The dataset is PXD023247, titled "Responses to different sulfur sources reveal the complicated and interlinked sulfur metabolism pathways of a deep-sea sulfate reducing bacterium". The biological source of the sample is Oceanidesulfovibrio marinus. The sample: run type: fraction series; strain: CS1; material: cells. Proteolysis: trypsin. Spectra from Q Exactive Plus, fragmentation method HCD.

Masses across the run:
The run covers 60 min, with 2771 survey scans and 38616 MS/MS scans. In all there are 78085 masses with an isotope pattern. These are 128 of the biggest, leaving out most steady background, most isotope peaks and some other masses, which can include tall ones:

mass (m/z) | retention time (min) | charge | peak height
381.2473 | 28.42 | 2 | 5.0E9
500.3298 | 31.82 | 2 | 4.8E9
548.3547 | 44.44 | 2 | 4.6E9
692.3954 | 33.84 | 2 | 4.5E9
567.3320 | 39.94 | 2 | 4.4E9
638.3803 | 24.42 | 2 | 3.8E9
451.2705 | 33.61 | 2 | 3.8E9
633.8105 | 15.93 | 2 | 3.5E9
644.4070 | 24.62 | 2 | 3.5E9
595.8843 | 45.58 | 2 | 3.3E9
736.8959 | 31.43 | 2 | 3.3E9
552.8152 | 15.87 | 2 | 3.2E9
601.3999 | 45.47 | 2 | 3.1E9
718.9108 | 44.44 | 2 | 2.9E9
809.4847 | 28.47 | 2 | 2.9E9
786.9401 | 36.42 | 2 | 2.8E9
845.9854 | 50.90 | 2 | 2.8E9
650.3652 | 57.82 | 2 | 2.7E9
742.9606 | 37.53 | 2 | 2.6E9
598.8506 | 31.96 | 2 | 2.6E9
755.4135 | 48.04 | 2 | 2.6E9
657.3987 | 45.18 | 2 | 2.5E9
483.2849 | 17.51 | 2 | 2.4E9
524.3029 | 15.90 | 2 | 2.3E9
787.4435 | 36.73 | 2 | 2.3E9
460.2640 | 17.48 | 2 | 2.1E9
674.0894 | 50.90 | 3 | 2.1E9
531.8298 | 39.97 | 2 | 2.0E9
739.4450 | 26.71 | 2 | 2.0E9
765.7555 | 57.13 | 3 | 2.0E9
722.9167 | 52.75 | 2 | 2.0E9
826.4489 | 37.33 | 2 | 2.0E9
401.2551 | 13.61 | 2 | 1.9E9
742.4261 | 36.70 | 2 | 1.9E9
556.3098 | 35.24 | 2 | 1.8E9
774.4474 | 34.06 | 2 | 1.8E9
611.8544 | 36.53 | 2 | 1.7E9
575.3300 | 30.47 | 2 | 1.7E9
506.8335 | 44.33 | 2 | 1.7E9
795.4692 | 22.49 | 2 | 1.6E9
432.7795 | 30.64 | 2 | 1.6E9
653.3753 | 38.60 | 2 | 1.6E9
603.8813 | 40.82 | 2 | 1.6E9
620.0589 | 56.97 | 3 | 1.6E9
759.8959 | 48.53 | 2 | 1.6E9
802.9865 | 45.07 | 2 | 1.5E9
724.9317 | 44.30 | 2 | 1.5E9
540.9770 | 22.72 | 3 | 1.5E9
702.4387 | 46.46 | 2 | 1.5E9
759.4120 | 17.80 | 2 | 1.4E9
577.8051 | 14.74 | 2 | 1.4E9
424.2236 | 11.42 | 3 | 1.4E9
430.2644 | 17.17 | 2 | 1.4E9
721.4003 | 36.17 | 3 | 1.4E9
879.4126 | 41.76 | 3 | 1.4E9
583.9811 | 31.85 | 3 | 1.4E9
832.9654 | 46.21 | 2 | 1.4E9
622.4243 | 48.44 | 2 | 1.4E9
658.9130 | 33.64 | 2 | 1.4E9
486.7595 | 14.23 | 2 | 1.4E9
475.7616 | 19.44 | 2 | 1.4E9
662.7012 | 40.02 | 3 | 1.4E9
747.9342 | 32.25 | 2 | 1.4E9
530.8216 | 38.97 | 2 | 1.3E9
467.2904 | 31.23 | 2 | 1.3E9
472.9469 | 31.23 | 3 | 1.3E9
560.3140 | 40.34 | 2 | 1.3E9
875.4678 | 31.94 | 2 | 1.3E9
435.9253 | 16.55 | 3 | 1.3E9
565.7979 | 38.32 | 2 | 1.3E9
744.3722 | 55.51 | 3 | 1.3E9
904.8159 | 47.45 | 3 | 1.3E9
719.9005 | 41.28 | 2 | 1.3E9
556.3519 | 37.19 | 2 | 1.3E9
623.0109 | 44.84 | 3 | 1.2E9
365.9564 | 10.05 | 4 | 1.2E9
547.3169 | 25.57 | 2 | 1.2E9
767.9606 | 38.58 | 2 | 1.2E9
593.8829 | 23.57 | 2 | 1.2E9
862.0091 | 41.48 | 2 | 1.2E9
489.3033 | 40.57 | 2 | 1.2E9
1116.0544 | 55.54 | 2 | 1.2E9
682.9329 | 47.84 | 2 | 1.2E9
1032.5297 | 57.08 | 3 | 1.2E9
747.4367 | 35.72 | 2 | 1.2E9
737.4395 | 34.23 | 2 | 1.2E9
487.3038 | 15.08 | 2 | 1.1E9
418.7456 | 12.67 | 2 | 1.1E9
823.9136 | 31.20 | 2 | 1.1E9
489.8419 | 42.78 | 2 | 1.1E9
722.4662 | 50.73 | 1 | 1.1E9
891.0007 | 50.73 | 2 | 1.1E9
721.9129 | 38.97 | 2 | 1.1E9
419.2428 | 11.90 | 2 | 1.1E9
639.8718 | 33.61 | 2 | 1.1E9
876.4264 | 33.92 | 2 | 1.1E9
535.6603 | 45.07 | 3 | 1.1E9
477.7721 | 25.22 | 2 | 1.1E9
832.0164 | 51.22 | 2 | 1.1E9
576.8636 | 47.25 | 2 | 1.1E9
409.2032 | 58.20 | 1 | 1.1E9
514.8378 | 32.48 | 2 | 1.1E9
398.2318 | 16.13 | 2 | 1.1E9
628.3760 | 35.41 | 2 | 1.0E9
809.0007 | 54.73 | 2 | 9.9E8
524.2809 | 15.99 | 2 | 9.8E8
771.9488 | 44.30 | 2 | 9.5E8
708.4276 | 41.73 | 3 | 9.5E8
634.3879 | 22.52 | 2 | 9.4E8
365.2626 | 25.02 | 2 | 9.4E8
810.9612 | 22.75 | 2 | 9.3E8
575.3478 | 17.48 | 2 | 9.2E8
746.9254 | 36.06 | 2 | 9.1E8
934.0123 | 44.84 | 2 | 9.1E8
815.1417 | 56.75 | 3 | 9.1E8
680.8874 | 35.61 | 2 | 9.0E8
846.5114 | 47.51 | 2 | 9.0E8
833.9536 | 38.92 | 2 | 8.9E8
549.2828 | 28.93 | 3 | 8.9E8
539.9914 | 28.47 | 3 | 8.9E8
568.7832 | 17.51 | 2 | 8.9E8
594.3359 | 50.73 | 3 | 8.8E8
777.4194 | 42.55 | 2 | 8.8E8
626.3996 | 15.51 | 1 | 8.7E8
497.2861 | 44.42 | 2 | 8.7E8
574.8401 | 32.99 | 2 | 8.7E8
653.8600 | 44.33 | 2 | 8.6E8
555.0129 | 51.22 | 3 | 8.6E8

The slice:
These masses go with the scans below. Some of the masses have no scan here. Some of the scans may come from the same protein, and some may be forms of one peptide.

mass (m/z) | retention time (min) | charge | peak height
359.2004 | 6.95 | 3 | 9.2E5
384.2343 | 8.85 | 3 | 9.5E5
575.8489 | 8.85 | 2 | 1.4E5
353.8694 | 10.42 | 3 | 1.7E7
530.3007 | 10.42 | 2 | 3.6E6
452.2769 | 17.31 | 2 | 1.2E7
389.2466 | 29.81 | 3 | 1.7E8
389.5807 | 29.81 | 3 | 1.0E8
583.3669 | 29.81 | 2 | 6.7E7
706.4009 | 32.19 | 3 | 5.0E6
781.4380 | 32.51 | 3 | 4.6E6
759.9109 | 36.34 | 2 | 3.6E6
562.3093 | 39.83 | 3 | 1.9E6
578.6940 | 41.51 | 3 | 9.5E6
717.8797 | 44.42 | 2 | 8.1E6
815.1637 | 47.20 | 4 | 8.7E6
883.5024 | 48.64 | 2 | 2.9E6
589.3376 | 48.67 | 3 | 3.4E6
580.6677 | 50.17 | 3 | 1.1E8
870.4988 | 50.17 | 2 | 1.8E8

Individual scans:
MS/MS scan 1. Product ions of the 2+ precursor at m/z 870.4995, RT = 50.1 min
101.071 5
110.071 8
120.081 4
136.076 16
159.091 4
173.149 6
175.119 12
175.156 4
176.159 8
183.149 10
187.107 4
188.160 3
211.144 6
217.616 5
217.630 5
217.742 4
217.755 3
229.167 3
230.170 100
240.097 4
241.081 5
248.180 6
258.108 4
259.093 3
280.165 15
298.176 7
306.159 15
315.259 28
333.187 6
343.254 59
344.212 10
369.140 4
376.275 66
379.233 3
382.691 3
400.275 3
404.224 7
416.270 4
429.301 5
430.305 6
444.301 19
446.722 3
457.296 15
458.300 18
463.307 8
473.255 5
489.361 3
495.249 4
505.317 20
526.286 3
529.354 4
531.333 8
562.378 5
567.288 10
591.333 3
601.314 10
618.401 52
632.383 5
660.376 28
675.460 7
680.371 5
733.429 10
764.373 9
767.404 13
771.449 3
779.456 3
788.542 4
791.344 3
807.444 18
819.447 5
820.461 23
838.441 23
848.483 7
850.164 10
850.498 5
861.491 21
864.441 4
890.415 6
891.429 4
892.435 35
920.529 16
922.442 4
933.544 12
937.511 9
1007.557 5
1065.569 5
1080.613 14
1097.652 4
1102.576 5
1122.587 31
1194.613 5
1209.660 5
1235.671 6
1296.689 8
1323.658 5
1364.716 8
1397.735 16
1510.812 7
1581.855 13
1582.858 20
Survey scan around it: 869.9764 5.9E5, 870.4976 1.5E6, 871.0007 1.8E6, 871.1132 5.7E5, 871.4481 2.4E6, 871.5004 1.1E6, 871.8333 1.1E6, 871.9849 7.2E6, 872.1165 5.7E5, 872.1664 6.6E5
Rank 1: [TMT6plex]-LTSEFLSDIEK[TMT6plex] (99%)
Source protein: DNA gyrase subunit A (gyrA, A0ABX6NHL1)
Assigned peaks: 120.08 (F immonium), 230.17 (cleaved tag), 315.26 (a1), 343.25 (b1), 376.28 (y1), 444.30 (b2), 505.32 (y2), 531.33 (b3), 618.40 (y3), 632.38 (a4), 660.38 (b4), 733.43 (y4), 807.44 (b5), 820.46 (y5), 861.49 (parent-18(2+)), 920.53 (b6), 933.54 (y6), 1007.56 (b7), 1080.61 (y7), 1122.59 (b8), 1209.66 (y8), 1235.67 (b9), 1296.69 (y9), 1364.72 (b10), 1397.74 (y10)
Probably co-isolated: [TMT6plex]-QDQYQPLSVEEQVASLYAGTR, charge 3, m/z 871.11; its peaks: 175.12 (y1), 333.19 (y3), 404.22 (y4), 473.26 (b2), 567.29 (y5), 601.31 (b3), 680.37 (y6), 764.37 (b4), 767.40 (y7), 838.44 (y8), 892.44 (b5), 937.51 (y9), 1065.57 (y10), 1102.58 (b7), 1194.61 (y11), 1323.66 (y12)

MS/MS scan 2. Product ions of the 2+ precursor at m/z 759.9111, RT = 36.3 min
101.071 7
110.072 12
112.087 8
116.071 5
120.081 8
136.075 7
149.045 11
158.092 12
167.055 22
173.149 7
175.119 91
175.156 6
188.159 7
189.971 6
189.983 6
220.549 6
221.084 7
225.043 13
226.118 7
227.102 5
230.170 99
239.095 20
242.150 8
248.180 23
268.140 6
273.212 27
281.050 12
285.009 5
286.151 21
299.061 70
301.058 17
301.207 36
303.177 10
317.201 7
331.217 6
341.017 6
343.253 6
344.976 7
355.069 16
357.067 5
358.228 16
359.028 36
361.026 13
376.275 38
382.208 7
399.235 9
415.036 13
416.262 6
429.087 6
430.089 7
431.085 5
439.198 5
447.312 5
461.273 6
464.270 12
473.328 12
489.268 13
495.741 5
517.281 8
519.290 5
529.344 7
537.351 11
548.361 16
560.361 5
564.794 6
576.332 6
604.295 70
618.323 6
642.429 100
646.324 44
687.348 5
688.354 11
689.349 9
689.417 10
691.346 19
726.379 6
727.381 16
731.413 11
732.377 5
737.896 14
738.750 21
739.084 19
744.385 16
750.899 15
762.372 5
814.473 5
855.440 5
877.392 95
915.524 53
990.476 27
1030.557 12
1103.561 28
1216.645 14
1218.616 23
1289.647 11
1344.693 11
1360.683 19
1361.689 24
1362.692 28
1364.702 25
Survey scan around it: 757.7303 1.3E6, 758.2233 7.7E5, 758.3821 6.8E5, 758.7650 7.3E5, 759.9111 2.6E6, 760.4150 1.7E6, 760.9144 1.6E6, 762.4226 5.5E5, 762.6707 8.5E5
Rank 1: [TMT6plex]-AGMDTGDILLQR (99%)
Source protein: Methionyl-tRNA formyltransferase (fmt, A0A6P1ZLD5)
Assigned peaks: 101.07 (Q immonium), 112.09 (R-17 immonium), 158.09 (y1-17), 175.12 (y1), 230.17 (cleaved tag), 242.15 (internal-LQ), 273.21 (a1), 286.15 (y2-17), 301.21 (b1), 303.18 (y2), 358.23 (b2), 399.24 (y3-17), 416.26 (y3), 461.27 (a3), 489.27 (b3), 529.34 (y4), 604.30 (b4), 642.43 (y5), 750.90 (parent-18(2+)), 762.37 (b6), 814.47 (y7), 877.39 (b7), 915.52 (y8), 990.48 (b8), 1030.56 (y9), 1103.56 (b9), 1216.65 (b10), 1218.62 (y11), 1344.69 (b11)

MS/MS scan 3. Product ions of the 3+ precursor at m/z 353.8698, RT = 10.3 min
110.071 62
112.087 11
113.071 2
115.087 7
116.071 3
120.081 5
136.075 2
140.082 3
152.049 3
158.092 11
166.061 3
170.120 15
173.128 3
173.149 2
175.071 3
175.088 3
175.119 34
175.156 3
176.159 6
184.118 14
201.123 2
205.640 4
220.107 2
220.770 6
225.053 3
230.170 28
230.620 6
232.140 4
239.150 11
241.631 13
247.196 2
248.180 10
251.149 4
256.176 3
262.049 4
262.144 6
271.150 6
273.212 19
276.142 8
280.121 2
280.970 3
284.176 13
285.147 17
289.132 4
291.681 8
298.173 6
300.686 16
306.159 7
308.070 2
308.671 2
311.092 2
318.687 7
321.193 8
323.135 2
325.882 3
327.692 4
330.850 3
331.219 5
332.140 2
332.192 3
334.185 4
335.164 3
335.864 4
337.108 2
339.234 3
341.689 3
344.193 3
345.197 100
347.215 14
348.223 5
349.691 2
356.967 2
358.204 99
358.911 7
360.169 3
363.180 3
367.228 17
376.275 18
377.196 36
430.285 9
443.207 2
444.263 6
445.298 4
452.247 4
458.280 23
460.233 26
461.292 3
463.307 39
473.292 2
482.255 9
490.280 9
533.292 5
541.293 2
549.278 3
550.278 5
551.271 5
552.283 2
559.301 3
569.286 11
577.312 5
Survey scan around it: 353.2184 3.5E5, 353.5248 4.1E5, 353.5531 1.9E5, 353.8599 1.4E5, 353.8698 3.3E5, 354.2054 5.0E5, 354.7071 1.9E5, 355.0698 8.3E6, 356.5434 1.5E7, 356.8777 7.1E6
Rank 1: [TMT6plex]-DVRPMGR (98%)
Source protein: DNA gyrase subunit A (gyrA, A0ABX6NHL1)
Assigned peaks: 112.09 (R-17 immonium), 158.09 (y1-17), 175.12 (y1), 230.17 (cleaved tag), 230.62 (y4(2+)), 232.14 (y2), 291.68 (b3-18(2+)), 300.69 (b3(2+)), 308.67 (y5(2+)), 345.20 (b1), 349.69 (y6-17(2+)), 358.20 (y6(2+)), 363.18 (y3), 443.21 (y4-17), 444.26 (b2), 460.23 (y4)
Probably co-isolated: [TMT6plex]-HDSIAMR, charge 3, m/z 353.52; its peaks: 306.16 (y2), 377.20 (y3), 482.26 (b2), 490.28 (y4), 569.29 (b3), 577.31 (y5)

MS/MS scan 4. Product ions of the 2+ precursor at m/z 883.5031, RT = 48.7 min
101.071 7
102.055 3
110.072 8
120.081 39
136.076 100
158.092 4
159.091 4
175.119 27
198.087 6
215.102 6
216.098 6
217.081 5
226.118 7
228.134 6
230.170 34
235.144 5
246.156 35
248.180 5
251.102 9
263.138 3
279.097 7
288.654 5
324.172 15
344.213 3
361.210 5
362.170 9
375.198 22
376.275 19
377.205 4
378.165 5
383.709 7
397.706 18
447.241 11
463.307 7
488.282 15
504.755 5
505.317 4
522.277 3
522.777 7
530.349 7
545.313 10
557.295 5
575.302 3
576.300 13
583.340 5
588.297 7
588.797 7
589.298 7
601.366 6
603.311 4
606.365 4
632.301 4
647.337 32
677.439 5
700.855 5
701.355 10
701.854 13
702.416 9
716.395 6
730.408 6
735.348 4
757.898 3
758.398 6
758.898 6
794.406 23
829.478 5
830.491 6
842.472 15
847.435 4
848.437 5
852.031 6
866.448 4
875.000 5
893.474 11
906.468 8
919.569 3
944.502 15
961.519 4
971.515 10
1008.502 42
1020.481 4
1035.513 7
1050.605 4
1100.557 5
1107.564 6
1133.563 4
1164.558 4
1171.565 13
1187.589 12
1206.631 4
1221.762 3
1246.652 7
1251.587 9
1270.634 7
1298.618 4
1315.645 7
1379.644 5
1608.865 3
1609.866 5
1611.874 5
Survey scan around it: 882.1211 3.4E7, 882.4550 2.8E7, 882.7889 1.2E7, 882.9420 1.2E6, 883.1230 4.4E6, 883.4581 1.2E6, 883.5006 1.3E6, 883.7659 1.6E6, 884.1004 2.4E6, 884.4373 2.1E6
Rank 1: [TMT6plex]-MGGQLMLETLSK[TMT6plex] (90%)
Source protein: Methionyl-tRNA formyltransferase (fmt, A0A6P1ZLD5)
Assigned peaks: 101.07 (Q immonium), 102.06 (E immonium), 230.17 (cleaved tag), 361.21 (b1), 376.28 (y1), 463.31 (y2), 603.31 (b4), 677.44 (y4), 716.40 (b5), 847.44 (b6), 919.57 (y6), 1050.61 (y7)
Probably co-isolated: [TMT6plex]-M[Oxidation]AQAFVDYVQSEEGM[Oxidation]TLLEAR, charge 3, m/z 883.77; its peaks: 175.12 (y1), 246.16 (y2), 375.20 (y3), 488.28 (y4), 576.30 (b3), 601.37 (y5), 647.34 (b4), 702.42 (y6), 794.41 (b5), 893.47 (b6), 906.47 (y8), 1008.50 (b7), 1035.51 (y9), 1164.56 (y10), 1171.57 (b8), 1251.59 (y11), 1270.63 (b9), 1379.64 (y12)

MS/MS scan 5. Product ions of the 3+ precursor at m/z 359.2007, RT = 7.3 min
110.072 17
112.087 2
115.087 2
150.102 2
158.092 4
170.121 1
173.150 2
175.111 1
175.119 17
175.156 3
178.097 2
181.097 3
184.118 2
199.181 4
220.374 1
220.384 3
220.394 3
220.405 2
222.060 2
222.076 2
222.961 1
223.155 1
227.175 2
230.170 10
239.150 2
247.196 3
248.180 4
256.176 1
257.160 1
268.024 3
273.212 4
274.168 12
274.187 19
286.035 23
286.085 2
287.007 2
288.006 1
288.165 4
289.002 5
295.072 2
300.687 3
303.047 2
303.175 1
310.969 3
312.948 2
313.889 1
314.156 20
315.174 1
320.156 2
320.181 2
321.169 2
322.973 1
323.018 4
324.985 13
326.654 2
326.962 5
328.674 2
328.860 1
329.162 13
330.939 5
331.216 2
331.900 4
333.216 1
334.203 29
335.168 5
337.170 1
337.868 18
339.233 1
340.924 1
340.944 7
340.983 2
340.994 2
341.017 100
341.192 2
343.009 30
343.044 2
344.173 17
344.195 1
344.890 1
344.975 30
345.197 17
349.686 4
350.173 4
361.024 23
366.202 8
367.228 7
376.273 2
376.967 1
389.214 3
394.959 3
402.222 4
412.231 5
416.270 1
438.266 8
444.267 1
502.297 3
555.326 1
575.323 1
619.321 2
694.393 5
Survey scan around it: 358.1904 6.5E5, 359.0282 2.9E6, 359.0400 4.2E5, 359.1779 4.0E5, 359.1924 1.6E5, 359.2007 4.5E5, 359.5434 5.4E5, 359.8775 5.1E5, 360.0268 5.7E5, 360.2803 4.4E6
Against scan 3, the neutral mass is about 15.99 Da heavier. The peaks in common include that scan's b1, b2, b3(2+) and y1. Moved by the same mass, divided by the ion's charge: that scan's y6(2+) to 366.20.
Rank 1: [TMT6plex]-DVRPM[Oxidation]GR (85%)
Source protein: DNA gyrase subunit A (gyrA, A0ABX6NHL1)
Assigned peaks: 112.09 (R-17 immonium), 158.09 (y1-17), 175.12 (y1), 230.17 (cleaved tag), 300.69 (b3(2+)), 334.20 (y6-64(2+)), 337.87 (parent-64(3+)), 345.20 (b1), 366.20 (y6(2+)), 412.23 (y4-64), 416.27 (a2), 444.27 (b2)

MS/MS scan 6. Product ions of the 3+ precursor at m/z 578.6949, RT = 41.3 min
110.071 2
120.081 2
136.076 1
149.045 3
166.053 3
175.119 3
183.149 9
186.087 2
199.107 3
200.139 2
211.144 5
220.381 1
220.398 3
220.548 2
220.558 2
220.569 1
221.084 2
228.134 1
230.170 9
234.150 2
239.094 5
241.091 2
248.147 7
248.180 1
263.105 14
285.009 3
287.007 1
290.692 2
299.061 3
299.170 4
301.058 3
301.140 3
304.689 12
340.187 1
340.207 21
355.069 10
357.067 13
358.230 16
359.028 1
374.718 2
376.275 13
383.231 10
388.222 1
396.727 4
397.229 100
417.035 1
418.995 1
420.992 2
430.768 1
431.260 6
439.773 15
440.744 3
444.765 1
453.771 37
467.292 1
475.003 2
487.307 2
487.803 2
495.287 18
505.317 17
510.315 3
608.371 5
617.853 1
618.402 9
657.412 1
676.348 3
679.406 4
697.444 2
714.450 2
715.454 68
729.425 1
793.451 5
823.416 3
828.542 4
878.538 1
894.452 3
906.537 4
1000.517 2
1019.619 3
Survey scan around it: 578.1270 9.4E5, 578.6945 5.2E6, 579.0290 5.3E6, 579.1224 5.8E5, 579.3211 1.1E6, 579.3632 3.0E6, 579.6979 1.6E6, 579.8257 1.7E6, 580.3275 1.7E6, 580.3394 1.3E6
Rank 1: [TMT6plex]-GAHIANLLPLEK[TMT6plex] (99%)
Source protein: DNA gyrase subunit A (gyrA, A0ABX6NHL1)
Assigned peaks: 110.07 (H immonium), 183.15 (internal-LP-28), 186.09 (internal-AN), 200.14 (internal-NL-28), 211.14 (internal-LP), 228.13 (internal-NL), 230.17 (cleaved tag), 248.15 (b3(2+)), 299.17 (internal-IAN), 304.69 (b4(2+)), 340.19 (internal-PLE), 340.21 (b5(2+)), 358.23 (b2), 376.28 (y1), 388.22 (b6-18(2+)), 397.23 (b6(2+)), 444.77 (b7-18(2+)), 453.77 (b7(2+)), 467.29 (a3), 487.31 (y2-18), 495.29 (b3), 505.32 (y2), 510.32 (b8(2+)), 608.37 (b4), 618.40 (y3), 679.41 (b5), 697.44 (y4-18), 715.45 (y4), 793.45 (b6), 828.54 (y5), 878.54 (a7), 906.54 (b7), 1019.62 (b8)

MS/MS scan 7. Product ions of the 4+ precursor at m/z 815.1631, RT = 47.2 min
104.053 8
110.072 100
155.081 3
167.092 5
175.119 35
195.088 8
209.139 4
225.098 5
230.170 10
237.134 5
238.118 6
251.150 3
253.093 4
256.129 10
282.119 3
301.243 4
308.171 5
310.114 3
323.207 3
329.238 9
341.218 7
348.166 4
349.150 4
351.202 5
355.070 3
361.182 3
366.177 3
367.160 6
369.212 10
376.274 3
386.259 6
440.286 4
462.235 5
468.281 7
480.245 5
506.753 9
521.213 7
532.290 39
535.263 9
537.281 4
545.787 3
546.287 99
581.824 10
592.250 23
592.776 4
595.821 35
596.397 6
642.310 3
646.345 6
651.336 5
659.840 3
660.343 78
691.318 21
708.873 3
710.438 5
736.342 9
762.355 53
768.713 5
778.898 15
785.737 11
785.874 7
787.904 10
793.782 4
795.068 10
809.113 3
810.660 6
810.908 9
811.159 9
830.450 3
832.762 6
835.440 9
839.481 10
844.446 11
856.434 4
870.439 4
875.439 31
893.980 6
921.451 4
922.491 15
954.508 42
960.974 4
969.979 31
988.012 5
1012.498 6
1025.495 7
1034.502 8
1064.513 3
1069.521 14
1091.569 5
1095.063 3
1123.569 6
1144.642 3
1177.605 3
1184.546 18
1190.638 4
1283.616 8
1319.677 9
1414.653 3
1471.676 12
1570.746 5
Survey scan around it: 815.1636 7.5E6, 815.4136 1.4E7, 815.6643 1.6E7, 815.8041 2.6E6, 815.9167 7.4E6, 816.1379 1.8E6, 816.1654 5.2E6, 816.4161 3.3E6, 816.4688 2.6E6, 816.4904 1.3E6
Rank 1: [TMT6plex]-VGPLNEDHVEPGTIVGMVDGHLAVAC[Carbamidomethyl]ADR (99%)
Source protein: Methionyl-tRNA formyltransferase (fmt, A0A6P1ZLD5)
Assigned peaks: 104.05 (M immonium), 110.07 (H immonium), 155.08 (internal-GP), 167.09 (internal-GH-28), 175.12 (y1), 195.09 (internal-GH), 209.14 (internal-HV-28), 225.10 (internal-DH-28), 230.17 (cleaved tag), 237.13 (internal-HV), 238.12 (internal-PGT-18), 251.15 (internal-HL), 253.09 (internal-DH), 256.13 (internal-PGT), 301.24 (a1), 308.17 (internal-GHL), 310.11 (internal-DGH), 329.24 (b1), 348.17 (internal-HVE-18), 361.18 (y3), 366.18 (internal-HVE), 369.21 (internal-PGTI), 386.26 (b2), 468.28 (internal-PGTIV), 506.75 (y9(2+)), 521.21 (y4), 535.26 (y10(2+)), 537.28 (b8-18(2+)), 546.29 (b8(2+)), 592.25 (y5), 592.78 (y11(2+)), 595.82 (b9(2+)), 596.40 (b4), 642.31 (y12(2+)), 651.34 (b10-18(2+)), 660.34 (b10(2+)), 691.32 (y6), 708.87 (b11(2+)), 710.44 (b5), 736.34 (y14(2+)), 762.36 (y7), 768.71 (y22(3+)), 778.90 (b13-18(2+)), 785.87 (y15(2+)), 787.90 (b13(2+)), 795.07 (b21(3+)), 810.66 (parent-18(4+)), 810.91 (parent-17(4+)), 811.16 (parent-17(4+)+i), 832.76 (b22(3+)), 835.44 (b14-18(2+)), 839.48 (b6), 844.45 (b14(2+)), 856.43 (b23(3+)), 875.44 (y8), 893.98 (b15(2+)), 921.45 (y18(2+)), 922.49 (b16(2+)), 954.51 (b7), 960.97 (y19-18(2+)), 969.98 (y19(2+)), 988.01 (b17(2+)), 1012.50 (y9), 1025.50 (y20-18(2+)), 1034.50 (y20(2+)), 1069.52 (y10), 1091.57 (b8), 1095.06 (b19(2+)), 1123.57 (b20(2+)), 1184.55 (y11), 1190.64 (b9), 1283.62 (y12), 1319.68 (b10), 1414.65 (y13), 1471.68 (y14), 1570.75 (y15)

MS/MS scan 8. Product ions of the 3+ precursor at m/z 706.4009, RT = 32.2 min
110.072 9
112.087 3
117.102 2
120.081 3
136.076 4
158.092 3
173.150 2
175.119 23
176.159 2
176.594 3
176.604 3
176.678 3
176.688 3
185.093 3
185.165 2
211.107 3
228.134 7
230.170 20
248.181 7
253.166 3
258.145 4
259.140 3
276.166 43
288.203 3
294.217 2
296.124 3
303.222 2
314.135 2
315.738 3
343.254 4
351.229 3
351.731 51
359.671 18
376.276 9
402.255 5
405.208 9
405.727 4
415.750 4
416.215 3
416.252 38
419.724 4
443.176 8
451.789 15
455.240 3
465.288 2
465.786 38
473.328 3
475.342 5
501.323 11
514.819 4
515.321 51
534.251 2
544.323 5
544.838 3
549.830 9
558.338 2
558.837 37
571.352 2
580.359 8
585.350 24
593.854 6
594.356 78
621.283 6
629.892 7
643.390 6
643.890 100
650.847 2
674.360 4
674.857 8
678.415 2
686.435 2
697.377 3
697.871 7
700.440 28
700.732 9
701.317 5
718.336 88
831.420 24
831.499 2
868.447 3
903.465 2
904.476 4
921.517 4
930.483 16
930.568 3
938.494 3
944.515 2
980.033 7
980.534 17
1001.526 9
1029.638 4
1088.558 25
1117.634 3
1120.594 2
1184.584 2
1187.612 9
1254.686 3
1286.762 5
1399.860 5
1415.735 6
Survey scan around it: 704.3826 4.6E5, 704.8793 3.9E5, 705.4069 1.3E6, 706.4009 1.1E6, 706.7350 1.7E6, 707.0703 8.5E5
Rank 1: [TMT6plex]-K[TMT6plex]DEVVSAVIPSEETR (99%)
Source protein: DNA gyrase subunit A (gyrA, A0ABX6NHL1)
Assigned peaks: 112.09 (R-17 immonium), 158.09 (y1-17), 175.12 (y1), 185.09 (internal-PS), 230.17 (cleaved tag), 258.15 (internal-VSA), 259.14 (y2-17), 276.17 (y2), 294.22 (b1(2+)), 296.12 (internal-PSE-18), 314.14 (internal-PSE), 351.73 (b2(2+)), 359.67 (y6(2+)), 405.21 (y3), 416.22 (y7(2+)), 416.25 (b3(2+)), 443.18 (internal-PSEE), 465.79 (b4(2+)), 515.32 (b5(2+)), 534.25 (y4), 549.83 (b6-18(2+)), 558.84 (b6(2+)), 585.35 (b7-18(2+)), 594.36 (b7(2+)), 621.28 (y5), 643.89 (b8(2+)), 718.34 (y6), 831.42 (y7), 831.50 (b3), 921.52 (b13(2+)), 930.48 (y8), 930.57 (b4), 1001.53 (y9), 1029.64 (b5), 1088.56 (y10), 1286.76 (b8), 1399.86 (b9), 1415.74 (y13)

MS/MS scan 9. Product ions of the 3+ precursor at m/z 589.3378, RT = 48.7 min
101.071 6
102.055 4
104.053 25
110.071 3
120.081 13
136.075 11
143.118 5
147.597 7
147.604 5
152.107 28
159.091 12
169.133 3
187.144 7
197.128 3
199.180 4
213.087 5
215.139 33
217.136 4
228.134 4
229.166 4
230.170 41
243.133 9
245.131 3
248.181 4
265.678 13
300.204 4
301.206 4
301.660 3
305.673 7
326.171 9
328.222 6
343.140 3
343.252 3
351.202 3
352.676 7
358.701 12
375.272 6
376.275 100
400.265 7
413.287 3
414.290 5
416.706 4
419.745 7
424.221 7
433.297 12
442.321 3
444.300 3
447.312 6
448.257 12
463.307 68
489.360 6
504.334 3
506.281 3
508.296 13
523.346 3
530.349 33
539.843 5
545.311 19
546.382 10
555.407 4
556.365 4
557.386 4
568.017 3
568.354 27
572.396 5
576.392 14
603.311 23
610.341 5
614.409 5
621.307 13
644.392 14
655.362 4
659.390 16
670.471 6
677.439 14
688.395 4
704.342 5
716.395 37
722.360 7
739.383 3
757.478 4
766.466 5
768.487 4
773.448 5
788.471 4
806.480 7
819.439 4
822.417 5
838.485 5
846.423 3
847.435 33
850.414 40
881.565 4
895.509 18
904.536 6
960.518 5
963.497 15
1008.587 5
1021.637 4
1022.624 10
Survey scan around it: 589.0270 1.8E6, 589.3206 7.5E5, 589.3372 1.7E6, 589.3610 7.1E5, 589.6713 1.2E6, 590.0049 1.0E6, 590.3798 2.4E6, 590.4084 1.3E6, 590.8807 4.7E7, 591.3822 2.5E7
The same neutral mass as scan 4, in a different charge state and at about the same time. Recurring here: scan 4's b4, b5, b6, y1, y2 and y4.
Rank 1: [TMT6plex]-MGGQLMLETLSK[TMT6plex] (99%)
Source protein: Methionyl-tRNA formyltransferase (fmt, A0A6P1ZLD5)
Assigned peaks: 101.07 (Q immonium), 102.06 (E immonium), 104.05 (M immonium), 230.17 (cleaved tag), 376.28 (y1), 463.31 (y2), 576.39 (y3), 603.31 (b4), 677.44 (y4), 716.40 (b5), 788.47 (y5-18), 806.48 (y5), 819.44 (a6), 847.44 (b6), 960.52 (b7)

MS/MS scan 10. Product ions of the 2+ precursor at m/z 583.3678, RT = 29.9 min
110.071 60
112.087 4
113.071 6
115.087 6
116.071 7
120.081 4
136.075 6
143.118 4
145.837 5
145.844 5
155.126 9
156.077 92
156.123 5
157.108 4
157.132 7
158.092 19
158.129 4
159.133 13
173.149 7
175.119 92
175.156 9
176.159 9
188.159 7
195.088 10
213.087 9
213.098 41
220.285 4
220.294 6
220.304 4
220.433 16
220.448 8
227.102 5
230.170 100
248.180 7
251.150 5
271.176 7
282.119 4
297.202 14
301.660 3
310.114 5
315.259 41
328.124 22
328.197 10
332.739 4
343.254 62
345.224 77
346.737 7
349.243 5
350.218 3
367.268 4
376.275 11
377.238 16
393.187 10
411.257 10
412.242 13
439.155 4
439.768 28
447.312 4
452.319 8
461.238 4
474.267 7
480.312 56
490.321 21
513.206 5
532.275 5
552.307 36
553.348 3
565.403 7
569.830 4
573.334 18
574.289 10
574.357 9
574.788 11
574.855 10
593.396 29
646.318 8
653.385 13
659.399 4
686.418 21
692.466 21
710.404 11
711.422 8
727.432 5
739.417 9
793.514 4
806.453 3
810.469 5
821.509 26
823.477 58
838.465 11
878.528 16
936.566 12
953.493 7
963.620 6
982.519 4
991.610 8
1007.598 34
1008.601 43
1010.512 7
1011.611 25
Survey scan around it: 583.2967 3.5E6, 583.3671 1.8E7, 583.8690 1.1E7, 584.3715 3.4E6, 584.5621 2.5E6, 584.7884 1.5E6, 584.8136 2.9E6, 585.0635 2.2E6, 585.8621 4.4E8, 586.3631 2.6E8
Rank 1: [TMT6plex]-LHIVEGLR (99%)
Source protein: DNA gyrase subunit A (gyrA, A0ABX6NHL1)
Assigned peaks: 110.07 (H immonium), 112.09 (R-17 immonium), 157.11 (y1-18), 158.09 (y1-17), 175.12 (y1), 230.17 (cleaved tag), 251.15 (internal-HI), 271.18 (y2-17), 315.26 (a1), 328.20 (y3-17), 343.25 (b1), 345.22 (y3), 346.74 (b4(2+)), 350.22 (internal-HIV), 411.26 (b5(2+)), 412.24 (y7(2+)), 439.77 (b6(2+)), 452.32 (a2), 474.27 (y4), 480.31 (b2), 565.40 (a3), 573.33 (y5), 574.36 (parent-18(2+)), 574.86 (parent-17(2+)), 593.40 (b3), 686.42 (y6), 692.47 (b4), 793.51 (a5), 806.45 (y7-17), 821.51 (b5), 823.48 (y7), 878.53 (b6), 963.62 (a7), 991.61 (b7)

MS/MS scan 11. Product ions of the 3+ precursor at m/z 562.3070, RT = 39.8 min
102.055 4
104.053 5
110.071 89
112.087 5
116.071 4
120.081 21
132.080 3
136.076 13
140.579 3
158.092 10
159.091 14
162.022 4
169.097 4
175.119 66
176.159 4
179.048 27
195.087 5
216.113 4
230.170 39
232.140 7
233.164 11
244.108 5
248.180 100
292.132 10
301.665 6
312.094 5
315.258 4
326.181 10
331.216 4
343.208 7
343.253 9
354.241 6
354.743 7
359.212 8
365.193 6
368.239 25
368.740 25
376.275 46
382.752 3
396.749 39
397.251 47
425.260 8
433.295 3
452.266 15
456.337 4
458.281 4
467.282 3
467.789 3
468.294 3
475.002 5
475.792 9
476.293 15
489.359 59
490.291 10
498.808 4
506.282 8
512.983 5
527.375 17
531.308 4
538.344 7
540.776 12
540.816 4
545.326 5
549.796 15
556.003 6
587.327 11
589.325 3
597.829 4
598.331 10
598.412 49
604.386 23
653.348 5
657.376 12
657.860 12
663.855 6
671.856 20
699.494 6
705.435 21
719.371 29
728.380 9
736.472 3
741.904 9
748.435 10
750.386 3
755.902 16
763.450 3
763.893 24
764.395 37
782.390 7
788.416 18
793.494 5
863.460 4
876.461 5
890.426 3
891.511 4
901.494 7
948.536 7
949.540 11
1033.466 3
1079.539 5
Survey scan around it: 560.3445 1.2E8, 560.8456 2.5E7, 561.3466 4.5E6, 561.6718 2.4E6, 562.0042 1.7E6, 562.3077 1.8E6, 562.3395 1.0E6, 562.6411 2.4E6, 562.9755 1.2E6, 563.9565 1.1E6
Rank 1: no peptide assigned

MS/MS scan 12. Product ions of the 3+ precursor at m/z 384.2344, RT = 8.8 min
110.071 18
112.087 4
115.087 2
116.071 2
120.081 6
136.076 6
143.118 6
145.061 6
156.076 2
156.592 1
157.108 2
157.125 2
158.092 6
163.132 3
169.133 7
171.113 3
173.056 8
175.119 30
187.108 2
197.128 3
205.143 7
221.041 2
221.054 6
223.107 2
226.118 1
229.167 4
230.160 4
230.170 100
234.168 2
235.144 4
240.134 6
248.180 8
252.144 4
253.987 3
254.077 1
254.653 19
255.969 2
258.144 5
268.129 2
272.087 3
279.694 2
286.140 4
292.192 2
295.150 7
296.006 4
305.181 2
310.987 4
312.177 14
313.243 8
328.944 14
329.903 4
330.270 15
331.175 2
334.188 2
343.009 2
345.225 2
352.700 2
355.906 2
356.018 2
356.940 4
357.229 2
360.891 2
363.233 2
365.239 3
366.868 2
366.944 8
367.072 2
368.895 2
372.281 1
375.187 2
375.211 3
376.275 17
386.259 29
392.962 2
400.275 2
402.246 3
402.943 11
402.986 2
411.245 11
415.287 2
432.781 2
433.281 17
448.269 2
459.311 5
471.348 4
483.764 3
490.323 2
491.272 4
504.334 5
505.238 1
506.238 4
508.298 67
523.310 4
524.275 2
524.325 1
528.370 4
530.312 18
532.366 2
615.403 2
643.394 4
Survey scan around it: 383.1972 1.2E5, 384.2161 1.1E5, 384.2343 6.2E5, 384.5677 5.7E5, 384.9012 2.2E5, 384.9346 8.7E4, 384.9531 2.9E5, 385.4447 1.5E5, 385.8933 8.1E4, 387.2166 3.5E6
Rank 1: DGLK[TMT6plex]PVHR (99%)
Source protein: DNA gyrase subunit A (gyrA, A0ABX6NHL1)
Assigned peaks: 110.07 (H immonium), 112.09 (R-17 immonium), 145.06 (a2), 156.59 (y2(2+)), 157.11 (y1-18), 158.09 (y1-17), 173.06 (b2), 175.12 (y1), 230.17 (cleaved tag), 254.65 (y4(2+)), 258.14 (a3), 268.13 (b3-18), 286.14 (b3), 295.15 (y2-17), 312.18 (y2), 334.19 (internal-PVH), 411.25 (y3), 433.28 (y5(2+)), 491.27 (y4-17), 508.30 (y4), 528.37 (internal-GLK[TMT6plex]), 615.40 (a4), 643.39 (b4)

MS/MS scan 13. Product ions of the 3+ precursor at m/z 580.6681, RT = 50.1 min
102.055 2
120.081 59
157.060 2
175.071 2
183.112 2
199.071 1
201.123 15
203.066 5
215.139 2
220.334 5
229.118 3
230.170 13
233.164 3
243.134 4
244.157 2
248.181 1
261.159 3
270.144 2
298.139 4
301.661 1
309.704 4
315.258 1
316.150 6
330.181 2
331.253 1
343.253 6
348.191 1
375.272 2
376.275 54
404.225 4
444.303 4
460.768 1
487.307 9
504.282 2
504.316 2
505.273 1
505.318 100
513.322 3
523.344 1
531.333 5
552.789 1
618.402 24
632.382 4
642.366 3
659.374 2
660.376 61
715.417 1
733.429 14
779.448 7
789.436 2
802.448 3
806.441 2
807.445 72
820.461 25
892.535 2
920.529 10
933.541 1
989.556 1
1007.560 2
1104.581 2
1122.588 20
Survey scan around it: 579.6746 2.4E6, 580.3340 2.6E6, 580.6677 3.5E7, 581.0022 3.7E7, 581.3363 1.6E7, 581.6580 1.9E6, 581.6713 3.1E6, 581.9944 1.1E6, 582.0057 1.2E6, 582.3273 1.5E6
The same neutral mass as scan 1, in a different charge state and at about the same time. Recurring here: that scan's b7, b8, y1, y2, y3, y4, y5 and y6.
Rank 1: [TMT6plex]-LTSEFLSDIEK[TMT6plex] (99%)
Source protein: DNA gyrase subunit A (gyrA, A0ABX6NHL1)
Assigned peaks: 102.06 (E immonium), 120.08 (F immonium), 175.07 (internal-SD-28), 183.11 (internal-LS-18), 201.12 (internal-LS), 203.07 (internal-SD), 215.14 (internal-IE-28), 229.12 (internal-DI), 230.17 (cleaved tag), 233.16 (internal-FL-28), 243.13 (internal-IE), 244.16 (y2-18(2+)), 261.16 (internal-FL), 298.14 (internal-LSD-18), 309.70 (y3(2+)), 315.26 (a1), 316.15 (internal-LSD), 330.18 (internal-FLS-18), 343.25 (b1), 348.19 (internal-FLS), 376.28 (y1), 444.30 (b2), 487.31 (y2-18), 505.32 (y2), 513.32 (b3-18), 531.33 (b3), 618.40 (y3), 632.38 (a4), 642.37 (b4-18), 660.38 (b4), 715.42 (y4-18), 733.43 (y4), 779.45 (a5), 789.44 (b5-18), 802.45 (y5-18), 807.45 (b5), 820.46 (y5), 892.54 (a6), 920.53 (b6), 933.54 (y6), 989.56 (b7-18), 1007.56 (b7), 1104.58 (b8-18), 1122.59 (b8)

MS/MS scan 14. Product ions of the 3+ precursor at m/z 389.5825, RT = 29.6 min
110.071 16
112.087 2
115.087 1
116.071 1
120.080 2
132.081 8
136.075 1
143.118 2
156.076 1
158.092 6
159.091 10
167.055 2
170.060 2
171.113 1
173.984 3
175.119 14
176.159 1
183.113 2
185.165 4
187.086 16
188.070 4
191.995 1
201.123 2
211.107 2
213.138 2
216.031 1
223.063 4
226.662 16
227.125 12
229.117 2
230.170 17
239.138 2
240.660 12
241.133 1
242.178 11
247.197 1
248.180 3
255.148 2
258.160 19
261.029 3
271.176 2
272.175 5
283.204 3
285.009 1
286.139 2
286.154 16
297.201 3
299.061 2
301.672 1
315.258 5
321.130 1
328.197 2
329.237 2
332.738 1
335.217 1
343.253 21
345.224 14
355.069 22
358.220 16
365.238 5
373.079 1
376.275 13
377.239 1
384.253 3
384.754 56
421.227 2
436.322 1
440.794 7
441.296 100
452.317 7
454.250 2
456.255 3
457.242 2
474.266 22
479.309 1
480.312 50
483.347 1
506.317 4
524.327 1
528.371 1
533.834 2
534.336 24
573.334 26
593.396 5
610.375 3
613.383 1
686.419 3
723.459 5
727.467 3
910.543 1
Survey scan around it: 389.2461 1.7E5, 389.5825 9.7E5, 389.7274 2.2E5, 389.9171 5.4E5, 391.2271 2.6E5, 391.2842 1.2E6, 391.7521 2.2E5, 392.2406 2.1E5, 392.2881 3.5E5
Rank 1: [TMT6plex]-LHIVEGLR at M+1 (99%)
Source protein: DNA gyrase subunit A (gyrA, A0ABX6NHL1)
Assigned peaks: 110.07 (H immonium), 112.09 (R-17 immonium), 158.09 (y1-17), 175.12 (y1), 230.17 (cleaved tag), 240.66 (b2(2+)), 271.18 (y2-17), 286.14 (internal-VEG), 297.20 (b3(2+)), 315.26 (a1), 328.20 (y3-17), 343.25 (b1), 345.22 (y3), 452.32 (a2), 456.26 (y4-18), 457.24 (y4-17), 474.27 (y4), 480.31 (b2), 573.33 (y5), 593.40 (b3), 686.42 (y6)

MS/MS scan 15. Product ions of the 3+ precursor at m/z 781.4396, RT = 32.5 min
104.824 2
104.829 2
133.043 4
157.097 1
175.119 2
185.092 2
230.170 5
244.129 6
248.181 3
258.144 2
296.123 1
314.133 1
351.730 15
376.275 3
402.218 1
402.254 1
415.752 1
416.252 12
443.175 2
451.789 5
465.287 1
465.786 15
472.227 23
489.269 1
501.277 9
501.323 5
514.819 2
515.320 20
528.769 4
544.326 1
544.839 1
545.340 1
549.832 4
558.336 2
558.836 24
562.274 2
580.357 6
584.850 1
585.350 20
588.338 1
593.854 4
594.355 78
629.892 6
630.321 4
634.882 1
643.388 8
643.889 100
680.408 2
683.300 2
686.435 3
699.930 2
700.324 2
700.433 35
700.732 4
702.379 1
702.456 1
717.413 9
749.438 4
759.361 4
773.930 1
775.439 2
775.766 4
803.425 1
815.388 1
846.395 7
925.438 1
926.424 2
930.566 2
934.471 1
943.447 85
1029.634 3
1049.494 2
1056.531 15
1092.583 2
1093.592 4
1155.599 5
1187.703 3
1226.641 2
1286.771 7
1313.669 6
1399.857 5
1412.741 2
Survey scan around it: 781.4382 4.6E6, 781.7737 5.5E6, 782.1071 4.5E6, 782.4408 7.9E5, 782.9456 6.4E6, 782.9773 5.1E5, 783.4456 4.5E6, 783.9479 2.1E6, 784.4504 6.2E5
Relative to scan 8, this peptide measures about 225.12 Da heavier. Recurring here: that scan's b4(2+), b5, b5(2+), b6(2+), b7(2+), b8, b8(2+) and b9. Moved by the same mass: scan 8's y2 to 501.28 (y4 here), y3 to 630.32 (y5 here), y4 to 759.36 (y6 here), y5 to 846.40 (y7 here), y6 to 943.45 (y8 here).
Rank 1: [TMT6plex]-K[TMT6plex]DEVVSAVIPSEETRPQ (99%)
Source protein: DNA gyrase subunit A (gyrA, A0ABX6NHL1)
Assigned peaks: 157.10 (internal-PS-28), 185.09 (internal-PS), 230.17 (cleaved tag), 244.13 (y2), 258.14 (internal-VSA), 296.12 (internal-PSE-18), 314.13 (internal-PSE), 351.73 (b2(2+)), 416.25 (b3(2+)), 443.18 (internal-PSEE), 465.79 (b4(2+)), 472.23 (y8(2+)), 501.28 (y4), 515.32 (b5(2+)), 528.77 (y9(2+)), 549.83 (b6-18(2+)), 558.84 (b6(2+)), 585.35 (b7-18(2+)), 594.36 (b7(2+)), 630.32 (y5), 634.88 (b8-18(2+)), 643.89 (b8(2+)), 700.32 (internal-PSEETR), 700.43 (b9(2+)), 702.46 (b2), 759.36 (y6), 775.44 (parent-18(3+)), 775.77 (parent-17(3+)), 846.40 (y7), 925.44 (y8-18), 926.42 (y8-17), 930.57 (b4), 943.45 (y8), 1029.63 (b5), 1056.53 (y9), 1155.60 (y10), 1187.70 (b7), 1226.64 (y11), 1286.77 (b8), 1313.67 (y12), 1399.86 (b9), 1412.74 (y13)

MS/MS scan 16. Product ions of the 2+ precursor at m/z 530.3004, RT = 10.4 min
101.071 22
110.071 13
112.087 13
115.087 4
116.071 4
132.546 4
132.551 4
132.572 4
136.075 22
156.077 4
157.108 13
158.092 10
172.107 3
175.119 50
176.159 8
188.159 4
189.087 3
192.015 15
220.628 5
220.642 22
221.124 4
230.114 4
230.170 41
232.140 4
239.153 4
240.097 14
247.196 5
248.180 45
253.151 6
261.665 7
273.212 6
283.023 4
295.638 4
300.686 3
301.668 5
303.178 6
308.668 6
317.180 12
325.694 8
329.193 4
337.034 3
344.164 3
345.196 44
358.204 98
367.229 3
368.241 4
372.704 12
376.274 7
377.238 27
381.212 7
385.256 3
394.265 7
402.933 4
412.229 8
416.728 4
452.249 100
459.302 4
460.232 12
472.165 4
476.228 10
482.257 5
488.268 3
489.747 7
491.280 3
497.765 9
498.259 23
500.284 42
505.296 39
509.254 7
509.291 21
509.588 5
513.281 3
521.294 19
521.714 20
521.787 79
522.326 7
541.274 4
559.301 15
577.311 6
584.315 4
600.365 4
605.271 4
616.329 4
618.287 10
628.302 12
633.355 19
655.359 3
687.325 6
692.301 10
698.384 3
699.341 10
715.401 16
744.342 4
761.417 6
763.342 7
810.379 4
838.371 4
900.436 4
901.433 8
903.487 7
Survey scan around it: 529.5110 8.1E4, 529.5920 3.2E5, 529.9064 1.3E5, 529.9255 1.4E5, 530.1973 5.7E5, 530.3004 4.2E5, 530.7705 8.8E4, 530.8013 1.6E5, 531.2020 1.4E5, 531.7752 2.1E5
The same neutral mass as scan 3, in a different charge state and at about the same time. The peaks in common include that scan's b1, y1, y2, y4, y5(2+) and y6(2+).
Rank 1: [TMT6plex]-DVRPMGR (85%)
Source protein: DNA gyrase subunit A (gyrA, A0ABX6NHL1)
Assigned peaks: 112.09 (R-17 immonium), 157.11 (y1-18), 158.09 (y1-17), 175.12 (y1), 230.17 (cleaved tag), 232.14 (y2), 308.67 (y5(2+)), 345.20 (b1), 358.20 (y6(2+)), 460.23 (y4), 521.29 (parent-18(2+)), 521.79 (parent-17(2+)), 600.37 (b3), 616.33 (y5), 715.40 (y6)

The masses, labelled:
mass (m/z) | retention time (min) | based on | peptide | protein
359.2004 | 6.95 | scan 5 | [TMT6plex]-DVRPM[Oxidation]GR | gyrA
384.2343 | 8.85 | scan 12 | DGLK[TMT6plex]PVHR | gyrA
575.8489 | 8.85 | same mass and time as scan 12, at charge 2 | DGLK[TMT6plex]PVHR | gyrA
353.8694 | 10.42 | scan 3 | [TMT6plex]-DVRPMGR | gyrA
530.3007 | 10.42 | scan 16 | [TMT6plex]-DVRPMGR | gyrA
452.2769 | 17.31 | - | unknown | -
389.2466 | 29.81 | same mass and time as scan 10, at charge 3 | [TMT6plex]-LHIVEGLR | gyrA
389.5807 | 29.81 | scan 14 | [TMT6plex]-LHIVEGLR at M+1 | gyrA
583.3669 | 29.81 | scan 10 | [TMT6plex]-LHIVEGLR | gyrA
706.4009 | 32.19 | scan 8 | [TMT6plex]-K[TMT6plex]DEVVSAVIPSEETR | gyrA
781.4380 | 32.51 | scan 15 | [TMT6plex]-K[TMT6plex]DEVVSAVIPSEETRPQ | gyrA
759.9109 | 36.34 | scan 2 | [TMT6plex]-AGMDTGDILLQR | fmt
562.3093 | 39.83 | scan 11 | unknown | -
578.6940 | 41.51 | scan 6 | [TMT6plex]-GAHIANLLPLEK[TMT6plex] | gyrA
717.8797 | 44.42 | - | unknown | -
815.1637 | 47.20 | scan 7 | [TMT6plex]-VGPLNEDHVEPGTIVGMVDGHLAVAC[Carbamidomethyl]ADR | fmt
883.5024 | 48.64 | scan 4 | [TMT6plex]-MGGQLMLETLSK[TMT6plex] | fmt
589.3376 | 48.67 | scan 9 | [TMT6plex]-MGGQLMLETLSK[TMT6plex] | fmt
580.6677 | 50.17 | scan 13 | [TMT6plex]-LTSEFLSDIEK[TMT6plex] | gyrA
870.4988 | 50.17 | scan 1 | [TMT6plex]-LTSEFLSDIEK[TMT6plex] | gyrA

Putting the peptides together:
- Scans 1, 3, 5, 6, 8, 10, 12, 13, 14, 15 and 16: 7 peptides of DNA gyrase subunit A (gyrA, A0ABX6NHL1). These scans cover residues 33-40, 124-134, 370-377, 576-587, 670-676 and 689-705 of its 806 residues.
- Scans 2, 4, 7 and 9: 3 peptides of Methionyl-tRNA formyltransferase (fmt, A0A6P1ZLD5). These scans cover residues 136-147, 167-178 and 251-279 of its 312 residues.